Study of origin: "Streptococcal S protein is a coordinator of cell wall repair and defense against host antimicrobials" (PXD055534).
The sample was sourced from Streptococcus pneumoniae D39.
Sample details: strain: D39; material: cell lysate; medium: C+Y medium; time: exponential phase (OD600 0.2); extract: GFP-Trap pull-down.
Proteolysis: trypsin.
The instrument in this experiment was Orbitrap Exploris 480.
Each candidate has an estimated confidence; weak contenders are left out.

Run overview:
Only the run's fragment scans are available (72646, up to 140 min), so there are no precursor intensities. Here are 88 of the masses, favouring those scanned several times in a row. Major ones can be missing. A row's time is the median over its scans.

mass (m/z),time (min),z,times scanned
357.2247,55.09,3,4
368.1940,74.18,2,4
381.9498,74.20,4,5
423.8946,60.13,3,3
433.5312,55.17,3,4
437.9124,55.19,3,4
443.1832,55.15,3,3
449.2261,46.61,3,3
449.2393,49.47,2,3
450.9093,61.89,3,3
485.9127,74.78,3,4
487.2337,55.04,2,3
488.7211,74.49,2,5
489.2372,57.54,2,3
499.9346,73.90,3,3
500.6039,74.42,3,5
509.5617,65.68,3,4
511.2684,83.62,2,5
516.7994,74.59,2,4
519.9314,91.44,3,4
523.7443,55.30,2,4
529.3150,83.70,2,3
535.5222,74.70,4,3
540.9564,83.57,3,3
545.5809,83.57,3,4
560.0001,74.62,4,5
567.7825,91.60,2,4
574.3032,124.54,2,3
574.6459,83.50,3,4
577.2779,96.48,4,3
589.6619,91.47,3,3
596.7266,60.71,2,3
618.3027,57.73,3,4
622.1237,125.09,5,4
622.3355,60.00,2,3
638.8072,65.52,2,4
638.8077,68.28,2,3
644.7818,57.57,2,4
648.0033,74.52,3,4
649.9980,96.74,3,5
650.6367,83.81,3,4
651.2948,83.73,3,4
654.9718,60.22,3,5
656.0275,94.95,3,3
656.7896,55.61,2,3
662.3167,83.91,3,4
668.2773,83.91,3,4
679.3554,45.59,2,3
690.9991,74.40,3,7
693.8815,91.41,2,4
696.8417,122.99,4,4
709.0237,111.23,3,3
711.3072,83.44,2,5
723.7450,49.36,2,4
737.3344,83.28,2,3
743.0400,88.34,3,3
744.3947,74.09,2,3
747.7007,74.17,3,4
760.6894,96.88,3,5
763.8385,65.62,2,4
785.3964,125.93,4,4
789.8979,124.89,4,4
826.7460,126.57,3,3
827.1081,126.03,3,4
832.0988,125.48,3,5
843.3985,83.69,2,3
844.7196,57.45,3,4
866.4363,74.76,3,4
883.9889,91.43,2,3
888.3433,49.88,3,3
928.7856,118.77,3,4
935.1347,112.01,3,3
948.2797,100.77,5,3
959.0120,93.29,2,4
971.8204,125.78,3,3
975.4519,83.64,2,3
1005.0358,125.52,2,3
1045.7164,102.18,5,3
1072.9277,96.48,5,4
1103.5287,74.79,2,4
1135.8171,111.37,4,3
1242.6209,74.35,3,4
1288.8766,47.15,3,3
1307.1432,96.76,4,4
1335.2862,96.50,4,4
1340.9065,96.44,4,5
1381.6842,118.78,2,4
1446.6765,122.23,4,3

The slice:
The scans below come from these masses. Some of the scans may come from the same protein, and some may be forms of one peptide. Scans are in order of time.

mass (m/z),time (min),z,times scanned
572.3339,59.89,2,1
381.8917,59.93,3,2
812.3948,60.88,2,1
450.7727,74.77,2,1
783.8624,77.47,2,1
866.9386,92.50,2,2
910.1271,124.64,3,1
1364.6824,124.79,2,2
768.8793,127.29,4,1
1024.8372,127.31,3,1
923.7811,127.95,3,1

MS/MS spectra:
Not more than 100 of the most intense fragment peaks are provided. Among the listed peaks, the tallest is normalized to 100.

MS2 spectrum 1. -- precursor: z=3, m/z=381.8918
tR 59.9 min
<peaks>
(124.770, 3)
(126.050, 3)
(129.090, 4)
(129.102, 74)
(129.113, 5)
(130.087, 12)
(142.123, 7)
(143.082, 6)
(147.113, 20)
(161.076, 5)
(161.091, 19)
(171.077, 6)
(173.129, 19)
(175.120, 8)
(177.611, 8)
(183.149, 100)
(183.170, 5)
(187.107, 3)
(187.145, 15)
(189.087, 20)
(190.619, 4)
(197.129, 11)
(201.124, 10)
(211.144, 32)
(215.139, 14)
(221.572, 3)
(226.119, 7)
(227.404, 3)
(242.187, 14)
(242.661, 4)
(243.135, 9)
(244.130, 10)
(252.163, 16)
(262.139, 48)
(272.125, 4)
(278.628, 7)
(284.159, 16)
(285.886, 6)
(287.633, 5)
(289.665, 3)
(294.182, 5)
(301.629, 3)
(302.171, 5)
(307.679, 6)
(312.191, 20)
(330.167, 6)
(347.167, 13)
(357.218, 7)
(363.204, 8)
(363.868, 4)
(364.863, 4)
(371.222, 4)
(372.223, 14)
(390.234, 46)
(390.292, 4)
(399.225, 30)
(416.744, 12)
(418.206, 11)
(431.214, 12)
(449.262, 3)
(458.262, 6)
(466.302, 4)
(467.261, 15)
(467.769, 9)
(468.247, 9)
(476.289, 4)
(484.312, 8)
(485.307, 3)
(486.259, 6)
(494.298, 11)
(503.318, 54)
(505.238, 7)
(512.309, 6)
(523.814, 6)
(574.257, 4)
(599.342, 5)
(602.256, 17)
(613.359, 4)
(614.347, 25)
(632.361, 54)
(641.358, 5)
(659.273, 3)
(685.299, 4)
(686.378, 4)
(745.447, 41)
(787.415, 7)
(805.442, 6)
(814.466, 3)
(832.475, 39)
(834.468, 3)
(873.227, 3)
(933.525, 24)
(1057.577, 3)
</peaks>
Peptide candidates:
1) PITSLEIKDK, 99%
Protein: Cell division protein DivIVA (divIVA, Q8CWP9)
Fragment annotation:
129.10 → y1-H2O
130.09 → y1-NH3
147.11 → y1
161.09 → TS-CO internal
171.08 → TS-H2O internal
173.13 → SL-CO internal
183.15 → a2
187.11 → y3-NH3²⁺
187.15 → IT-CO internal
189.09 → TS internal
197.13 → IT-H2O internal
201.12 → SL internal
211.14 → b2
215.14 → IT internal
242.19 → IK internal
243.14 → LE internal
244.13 → y2-H2O
252.16 → y4²⁺
262.14 → y2
284.16 → ITS-H2O internal
294.18 → b3-H2O
302.17 → ITS internal
307.68 → y5-H2O²⁺
312.19 → b3
330.17 → SLE internal
372.22 → y3-H2O
390.23 → y3
399.23 → b4
416.74 → y7²⁺
431.21 → TSLE internal
458.26 → y8-H2O²⁺
467.26 → y8²⁺
484.31 → a5
485.31 → y4-H2O
486.26 → EIKD internal
494.30 → b5-H2O
503.32 → y4
512.31 → b5
523.81 → y9²⁺
613.36 → a6
614.35 → y5-H2O
632.36 → y5
641.36 → b6
745.45 → y6
814.47 → y7-H2O
832.48 → y7
933.53 → y8

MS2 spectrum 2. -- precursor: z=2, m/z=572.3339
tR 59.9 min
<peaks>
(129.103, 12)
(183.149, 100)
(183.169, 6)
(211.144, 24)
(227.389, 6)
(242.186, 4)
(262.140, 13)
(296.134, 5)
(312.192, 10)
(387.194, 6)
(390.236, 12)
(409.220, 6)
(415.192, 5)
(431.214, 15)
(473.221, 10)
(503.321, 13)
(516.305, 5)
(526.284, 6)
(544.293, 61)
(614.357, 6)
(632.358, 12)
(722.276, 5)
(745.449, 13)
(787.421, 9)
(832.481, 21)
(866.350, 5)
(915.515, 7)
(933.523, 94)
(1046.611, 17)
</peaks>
Same neutral mass as scan 1, in a different charge state and at about the same time. Shared peaks include that scan's b3, y2, y3, y4, y5, y6, y7 and y8.
Peptide candidates:
1) PITSLEIKDK, 99%
Protein: Cell division protein DivIVA (divIVA, Q8CWP9)
Fragment annotation:
129.10 → y1-H2O
183.15 → a2
211.14 → b2
242.19 → IK internal
262.14 → y2
312.19 → b3
390.24 → y3
431.21 → TSLE internal
503.32 → y4
614.36 → y5-H2O
632.36 → y5
745.45 → y6
832.48 → y7
915.52 → y8-H2O
933.52 → y8
1046.61 → y9

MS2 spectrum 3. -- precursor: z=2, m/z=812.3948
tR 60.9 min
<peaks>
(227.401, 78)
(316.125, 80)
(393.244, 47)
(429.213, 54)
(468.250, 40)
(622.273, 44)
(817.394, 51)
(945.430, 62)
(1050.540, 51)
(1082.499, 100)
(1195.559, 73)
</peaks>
Peptide candidates:
1) SNNIIHQAEQDAQR, 90%
Protein: Cell division protein DivIVA (divIVA, Q8CWP9)
Fragment annotation:
316.13 → b3
429.21 → b4
817.39 → y7
945.43 → y8
1082.50 → y9
1195.56 → y10

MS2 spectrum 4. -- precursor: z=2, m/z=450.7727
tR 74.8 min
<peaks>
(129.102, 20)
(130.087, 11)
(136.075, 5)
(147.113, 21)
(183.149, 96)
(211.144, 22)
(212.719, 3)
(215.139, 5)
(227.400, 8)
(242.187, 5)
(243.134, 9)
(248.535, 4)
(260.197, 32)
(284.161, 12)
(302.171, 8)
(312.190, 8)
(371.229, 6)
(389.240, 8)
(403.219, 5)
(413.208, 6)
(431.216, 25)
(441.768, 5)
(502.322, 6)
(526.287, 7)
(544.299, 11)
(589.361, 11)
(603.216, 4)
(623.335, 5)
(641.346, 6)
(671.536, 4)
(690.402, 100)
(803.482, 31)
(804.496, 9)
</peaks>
Relative to scan 2, this peptide measures about 243.12 Da lighter. Recurring here: scan 2's b2 and b3. Shifted by that mass: scan 2's y3 to 147.11 (y1 here), y4 to 260.20 (y2 here), y5 to 389.24 (y3 here), y6 to 502.32 (y4 here), y7 to 589.36 (y5 here).
Peptide candidates:
1) PITSLEIK, 99%
Protein: Cell division protein DivIVA (divIVA, Q8CWP9)
Fragment annotation:
129.10 → y1-H2O
130.09 → y1-NH3
147.11 → y1
183.15 → a2
211.14 → b2
215.14 → IT internal
242.19 → y2-H2O
243.13 → LE internal
260.20 → y2
284.16 → ITS-H2O internal
302.17 → ITS internal
312.19 → b3
371.23 → y3-H2O
389.24 → y3
431.22 → TSLE internal
441.77 → precursor-H2O²⁺
502.32 → y4
589.36 → y5
623.34 → b6-H2O
641.35 → b6
690.40 → y6
803.48 → y7

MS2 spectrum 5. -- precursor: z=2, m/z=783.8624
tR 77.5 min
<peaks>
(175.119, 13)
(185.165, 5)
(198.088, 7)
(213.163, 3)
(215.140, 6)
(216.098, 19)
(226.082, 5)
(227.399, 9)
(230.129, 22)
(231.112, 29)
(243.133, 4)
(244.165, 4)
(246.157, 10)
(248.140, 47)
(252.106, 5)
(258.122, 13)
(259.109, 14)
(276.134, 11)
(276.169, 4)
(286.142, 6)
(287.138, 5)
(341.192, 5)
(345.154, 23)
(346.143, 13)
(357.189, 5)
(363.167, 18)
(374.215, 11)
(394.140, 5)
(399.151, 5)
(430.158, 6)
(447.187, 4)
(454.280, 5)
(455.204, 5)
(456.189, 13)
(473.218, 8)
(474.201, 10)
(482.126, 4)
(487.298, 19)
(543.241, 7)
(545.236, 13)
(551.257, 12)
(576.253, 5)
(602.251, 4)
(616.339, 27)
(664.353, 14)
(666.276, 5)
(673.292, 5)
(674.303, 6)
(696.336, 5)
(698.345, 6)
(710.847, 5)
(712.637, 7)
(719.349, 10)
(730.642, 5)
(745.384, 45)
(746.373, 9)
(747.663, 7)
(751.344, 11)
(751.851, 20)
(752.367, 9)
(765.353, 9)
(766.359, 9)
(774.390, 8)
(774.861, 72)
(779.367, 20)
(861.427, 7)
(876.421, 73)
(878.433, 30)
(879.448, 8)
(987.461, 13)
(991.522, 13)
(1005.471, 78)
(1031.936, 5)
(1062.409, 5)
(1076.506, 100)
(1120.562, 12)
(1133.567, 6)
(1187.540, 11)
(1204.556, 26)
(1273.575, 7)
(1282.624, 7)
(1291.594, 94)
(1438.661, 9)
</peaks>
Peptide candidates:
1) QFSQAEMEELQAR, 99%
Protein: Cell division protein DivIVA (divIVA, Q8CWP9)
Fragment annotation:
175.12 → y1
198.09 → SQ-H2O internal
215.14 → EL-CO internal
216.10 → SQ internal
243.13 → EL internal
246.16 → y2
248.14 → a2
258.12 → b2-H2O
259.11 → b2-NH3
276.13 → b2
345.15 → b3-H2O
346.14 → b3-NH3
357.19 → y3-NH3
363.17 → b3
374.22 → y3
473.22 → b4-H2O
474.20 → b4-NH3
487.30 → y4
545.24 → b5-NH3
616.34 → y5
673.29 → b6-H2O
745.38 → y6
774.86 → precursor-H2O²⁺
876.42 → y7
987.46 → y8-H2O
1005.47 → y8
1062.41 → b9-H2O
1076.51 → y9
1187.54 → y10-NH3
1204.56 → y10
1273.58 → y11-H2O
1291.59 → y11
1438.66 → y12

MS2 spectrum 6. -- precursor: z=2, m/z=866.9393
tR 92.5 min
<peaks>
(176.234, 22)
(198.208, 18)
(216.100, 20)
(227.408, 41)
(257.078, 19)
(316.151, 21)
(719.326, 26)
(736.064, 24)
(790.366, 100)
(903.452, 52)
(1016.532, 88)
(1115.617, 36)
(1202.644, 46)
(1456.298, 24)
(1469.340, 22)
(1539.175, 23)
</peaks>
Peptide candidates:
1) DSLSQSVLIAQDTAER, 90%
Protein: Cell division protein DivIVA (divIVA, Q8CWP9)
Fragment annotation:
316.15 → b3
719.33 → y6
790.37 → y7
903.45 → y8
1016.53 → y9
1115.62 → y10
1202.64 → y11

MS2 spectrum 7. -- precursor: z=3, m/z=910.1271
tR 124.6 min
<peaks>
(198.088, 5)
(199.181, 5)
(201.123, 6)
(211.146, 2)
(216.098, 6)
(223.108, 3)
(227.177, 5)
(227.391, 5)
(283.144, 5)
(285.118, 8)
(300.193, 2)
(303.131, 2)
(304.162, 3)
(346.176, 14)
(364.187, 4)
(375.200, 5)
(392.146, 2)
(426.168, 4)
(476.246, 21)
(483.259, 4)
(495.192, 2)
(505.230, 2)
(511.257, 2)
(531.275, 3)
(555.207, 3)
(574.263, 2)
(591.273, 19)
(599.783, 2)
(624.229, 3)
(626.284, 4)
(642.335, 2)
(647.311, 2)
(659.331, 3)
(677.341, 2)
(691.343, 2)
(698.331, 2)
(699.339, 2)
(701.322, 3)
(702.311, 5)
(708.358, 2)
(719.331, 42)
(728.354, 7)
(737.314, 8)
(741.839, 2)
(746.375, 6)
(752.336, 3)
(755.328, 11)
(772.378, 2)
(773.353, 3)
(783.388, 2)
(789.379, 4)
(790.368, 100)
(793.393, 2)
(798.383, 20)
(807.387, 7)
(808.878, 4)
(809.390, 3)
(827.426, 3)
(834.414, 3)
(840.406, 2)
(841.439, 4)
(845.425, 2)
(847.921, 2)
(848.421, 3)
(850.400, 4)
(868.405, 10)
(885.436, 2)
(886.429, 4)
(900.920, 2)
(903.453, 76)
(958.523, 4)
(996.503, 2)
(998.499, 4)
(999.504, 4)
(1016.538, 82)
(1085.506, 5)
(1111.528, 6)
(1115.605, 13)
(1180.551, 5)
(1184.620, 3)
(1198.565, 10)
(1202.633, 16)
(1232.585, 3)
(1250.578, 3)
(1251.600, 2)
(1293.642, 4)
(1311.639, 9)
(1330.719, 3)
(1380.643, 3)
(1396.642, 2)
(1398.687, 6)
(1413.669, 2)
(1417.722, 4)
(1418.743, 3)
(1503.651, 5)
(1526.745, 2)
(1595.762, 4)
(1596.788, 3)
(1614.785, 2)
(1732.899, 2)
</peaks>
Compared with scan 6, this peptide measures about 995.50 Da heavier. Recurring here: scan 6's y6, y7, y8, y9, y10 and y11. Moved by the same mass: scan 6's b3 to 1311.64 (b11 here).
Peptide candidates:
1) LSYFDEIKDSLSQSVLIAQDTAER, 99%
Protein: Cell division protein DivIVA (divIVA, Q8CWP9)
Fragment annotation:
198.09 → SQ-H2O internal
199.18 → LI-CO internal
201.12 → b2
216.10 → SQ internal
227.18 → LI internal
285.12 → SQS-H2O internal
300.19 → SVL internal
303.13 → SQS internal
304.16 → y2
346.18 → b3-H2O
364.19 → b3
375.20 → y3
392.15 → FDE internal
426.17 → YFD internal
476.25 → y4
483.26 → a4
505.23 → FDEI internal
511.26 → b4
555.21 → YFDE internal
591.27 → y5
599.78 → b10²⁺
626.28 → b5
647.31 → b11-H2O²⁺
701.32 → y6-H2O
702.31 → y6-NH3
719.33 → y6
737.31 → b6-H2O
755.33 → b6
773.35 → y7-NH3
790.37 → y7
798.38 → b14-H2O²⁺
807.39 → b14²⁺
847.92 → b15-H2O²⁺
848.42 → b15-NH3²⁺
850.40 → b7-H2O
868.41 → b7
885.44 → y8-H2O
886.43 → y8-NH3
903.45 → y8
996.50 → b8
999.50 → y9-NH3
1016.54 → y9
1111.53 → b9
1115.61 → y10
1180.55 → b10-H2O
1184.62 → y11-H2O
1198.57 → b10
1202.63 → y11
1293.64 → b11-H2O
1311.64 → b11
1398.69 → b12
1417.72 → y13
1526.75 → b13
1595.76 → b14-H2O

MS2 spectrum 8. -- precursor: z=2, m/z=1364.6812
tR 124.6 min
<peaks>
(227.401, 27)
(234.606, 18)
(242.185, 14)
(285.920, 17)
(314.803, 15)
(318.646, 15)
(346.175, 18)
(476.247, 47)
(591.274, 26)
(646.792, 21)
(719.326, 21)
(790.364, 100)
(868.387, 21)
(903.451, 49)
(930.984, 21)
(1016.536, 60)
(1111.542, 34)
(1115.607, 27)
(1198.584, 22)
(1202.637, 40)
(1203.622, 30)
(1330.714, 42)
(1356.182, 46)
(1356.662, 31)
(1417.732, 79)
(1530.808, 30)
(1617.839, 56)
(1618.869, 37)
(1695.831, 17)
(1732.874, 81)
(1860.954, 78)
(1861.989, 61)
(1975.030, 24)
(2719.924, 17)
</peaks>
The same neutral mass as scan 7, at another charge and at about the same time. Shared peaks include that scan's y5, y6, y7, y8, y9, y10, y11 and y13.
Peptide candidates:
1) LSYFDEIKDSLSQSVLIAQDTAER, 99%
Protein: Cell division protein DivIVA (divIVA, Q8CWP9)
Fragment annotation:
242.19 → IK internal
346.18 → b3-H2O
476.25 → y4
591.27 → y5
719.33 → y6
790.36 → y7
903.45 → y8
930.98 → y17²⁺
1016.54 → y9
1111.54 → b9
1115.61 → y10
1198.58 → b10
1202.64 → y11
1330.71 → y12
1356.18 → precursor-NH3²⁺
1417.73 → y13
1530.81 → y14
1617.84 → y15
1695.83 → b15-NH3
1732.87 → y16
1860.95 → y17

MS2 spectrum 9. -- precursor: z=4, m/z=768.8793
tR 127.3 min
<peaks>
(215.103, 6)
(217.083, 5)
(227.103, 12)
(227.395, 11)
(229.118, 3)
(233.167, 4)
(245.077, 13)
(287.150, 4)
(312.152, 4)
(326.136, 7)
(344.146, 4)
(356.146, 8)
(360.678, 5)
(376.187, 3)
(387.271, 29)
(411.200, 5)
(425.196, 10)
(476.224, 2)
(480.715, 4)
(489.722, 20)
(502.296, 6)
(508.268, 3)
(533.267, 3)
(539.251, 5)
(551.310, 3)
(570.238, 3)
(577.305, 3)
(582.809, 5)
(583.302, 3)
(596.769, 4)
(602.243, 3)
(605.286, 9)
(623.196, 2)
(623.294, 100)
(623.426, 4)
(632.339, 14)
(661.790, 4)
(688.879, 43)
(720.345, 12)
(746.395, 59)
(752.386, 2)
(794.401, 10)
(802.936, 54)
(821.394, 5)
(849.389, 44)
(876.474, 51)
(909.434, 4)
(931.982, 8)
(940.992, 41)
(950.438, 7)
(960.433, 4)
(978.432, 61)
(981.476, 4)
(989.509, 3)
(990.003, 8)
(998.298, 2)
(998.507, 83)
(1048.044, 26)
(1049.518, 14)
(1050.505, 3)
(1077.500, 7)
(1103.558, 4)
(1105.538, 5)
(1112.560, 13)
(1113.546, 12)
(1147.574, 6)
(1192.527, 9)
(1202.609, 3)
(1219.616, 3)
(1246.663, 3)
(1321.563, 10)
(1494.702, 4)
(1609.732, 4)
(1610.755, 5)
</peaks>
Peptide candidates:
1) FRGFDPEEVDEFLDIVVRDYEDLVR, 99%
Protein: Cell division protein DivIVA (divIVA, Q8CWP9)
Fragment annotation:
215.10 → VD internal
217.08 → DE-CO internal
227.10 → PE internal
229.12 → EV internal
245.08 → DE internal
287.15 → b2-NH3
312.15 → b5²⁺
326.14 → EVD-H2O internal
344.15 → EVD internal
356.15 → PEE internal
360.68 → b6²⁺
376.19 → FLD internal
387.27 → y3
425.20 → b7²⁺
476.22 → RGFD internal
480.72 → b8-H2O²⁺
489.72 → b8²⁺
502.30 → y4
508.27 → b4
533.27 → y8²⁺
539.25 → b9²⁺
570.24 → PEEVD internal
582.81 → y9²⁺
596.77 → b10²⁺
605.29 → b5-H2O
623.29 → b5
632.34 → y10²⁺
688.88 → y11²⁺
720.35 → b6
746.40 → y12²⁺
794.40 → y6
802.94 → y13²⁺
821.39 → a7
849.39 → b7
876.47 → y14²⁺
909.43 → y7
931.98 → y15-H2O²⁺
940.99 → y15²⁺
950.44 → a8
960.43 → b8-H2O
978.43 → b8
989.51 → y16-H2O²⁺
990.00 → y16-NH3²⁺
998.51 → y16²⁺
1048.04 → y17²⁺
1077.50 → b9
1103.56 → y18-H2O²⁺
1112.56 → y18²⁺
1147.57 → y9-NH3
1192.53 → b10
1321.56 → b11

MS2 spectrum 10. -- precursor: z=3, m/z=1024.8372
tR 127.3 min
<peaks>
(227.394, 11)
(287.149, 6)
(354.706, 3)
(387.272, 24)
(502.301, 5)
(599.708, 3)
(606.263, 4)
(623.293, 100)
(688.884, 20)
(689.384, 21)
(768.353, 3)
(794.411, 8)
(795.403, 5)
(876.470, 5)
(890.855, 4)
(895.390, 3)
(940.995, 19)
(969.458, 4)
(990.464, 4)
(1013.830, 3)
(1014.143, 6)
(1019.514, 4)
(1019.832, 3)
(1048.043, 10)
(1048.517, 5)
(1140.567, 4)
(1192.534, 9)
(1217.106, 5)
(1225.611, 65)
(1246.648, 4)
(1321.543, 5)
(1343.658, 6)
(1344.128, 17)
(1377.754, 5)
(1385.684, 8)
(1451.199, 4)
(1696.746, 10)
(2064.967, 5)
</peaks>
The same neutral mass as scan 9, in a different charge state and at about the same time. The peaks in common include scan 9's b10, y3, y4, y6, y11²⁺, y14²⁺, y15²⁺ and y17²⁺.
Peptide candidates:
1) FRGFDPEEVDEFLDIVVRDYEDLVR, 90%
Protein: Cell division protein DivIVA (divIVA, Q8CWP9)
Fragment annotation:
287.15 → b2-NH3
387.27 → y3
502.30 → y4
606.26 → b5-NH3
623.29 → b5
688.88 → y11²⁺
689.38 → y11²⁺ isotope
794.41 → y6
876.47 → y14²⁺
941.00 → y15²⁺
1048.04 → y17²⁺
1048.52 → y8-NH3
1192.53 → b10
1217.11 → y20-NH3²⁺
1225.61 → y20²⁺
1246.65 → y10-NH3
1696.75 → b14

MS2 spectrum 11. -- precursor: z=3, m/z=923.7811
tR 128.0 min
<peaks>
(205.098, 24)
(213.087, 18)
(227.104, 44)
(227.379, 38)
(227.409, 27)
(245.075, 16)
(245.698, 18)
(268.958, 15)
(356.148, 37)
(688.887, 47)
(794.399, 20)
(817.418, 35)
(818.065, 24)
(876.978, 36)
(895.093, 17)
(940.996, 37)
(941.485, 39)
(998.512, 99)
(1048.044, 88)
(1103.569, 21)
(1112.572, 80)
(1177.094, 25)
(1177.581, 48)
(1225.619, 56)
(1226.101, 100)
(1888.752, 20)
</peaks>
Relative to scan 9, this peptide measures about 303.17 Da lighter. The peaks in common include that scan's y6, y11²⁺, y15²⁺, y16²⁺, y17²⁺ and y18²⁺. Shifted by that mass: scan 9's b4 to 205.10 (b2 here).
Peptide candidates:
1) GFDPEEVDEFLDIVVRDYEDLVR, 90%
Protein: Cell division protein DivIVA (divIVA, Q8CWP9)
Fragment annotation:
205.10 → b2
213.09 → DP internal
227.10 → PE internal
356.15 → PEE internal
688.89 → y11²⁺
794.40 → y6
817.42 → y20³⁺
941.00 → y15²⁺
998.51 → y16²⁺
1048.04 → y17²⁺
1103.57 → y18-H2O²⁺
1112.57 → y18²⁺
1177.09 → y19²⁺
1225.62 → y20²⁺

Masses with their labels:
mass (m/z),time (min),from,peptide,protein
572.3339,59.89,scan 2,PITSLEIKDK,divIVA
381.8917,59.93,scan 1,PITSLEIKDK,divIVA
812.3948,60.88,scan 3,SNNIIHQAEQDAQR,divIVA
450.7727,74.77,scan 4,PITSLEIK,divIVA
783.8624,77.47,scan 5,QFSQAEMEELQAR,divIVA
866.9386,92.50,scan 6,DSLSQSVLIAQDTAER,divIVA
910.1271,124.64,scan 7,LSYFDEIKDSLSQSVLIAQDTAER,divIVA
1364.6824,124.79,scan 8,LSYFDEIKDSLSQSVLIAQDTAER,divIVA
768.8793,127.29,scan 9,FRGFDPEEVDEFLDIVVRDYEDLVR,divIVA
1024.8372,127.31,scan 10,FRGFDPEEVDEFLDIVVRDYEDLVR,divIVA
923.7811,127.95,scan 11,GFDPEEVDEFLDIVVRDYEDLVR,divIVA

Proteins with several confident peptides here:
- Scans 1, 2, 3, 4, 5, 6, 7, 8, 9, 10 and 11: 8 peptides of Cell division protein DivIVA (divIVA, Q8CWP9). These scans cover residues 2-11, 17-41, 57-80, 89-102 and 203-215 of its 262 residues.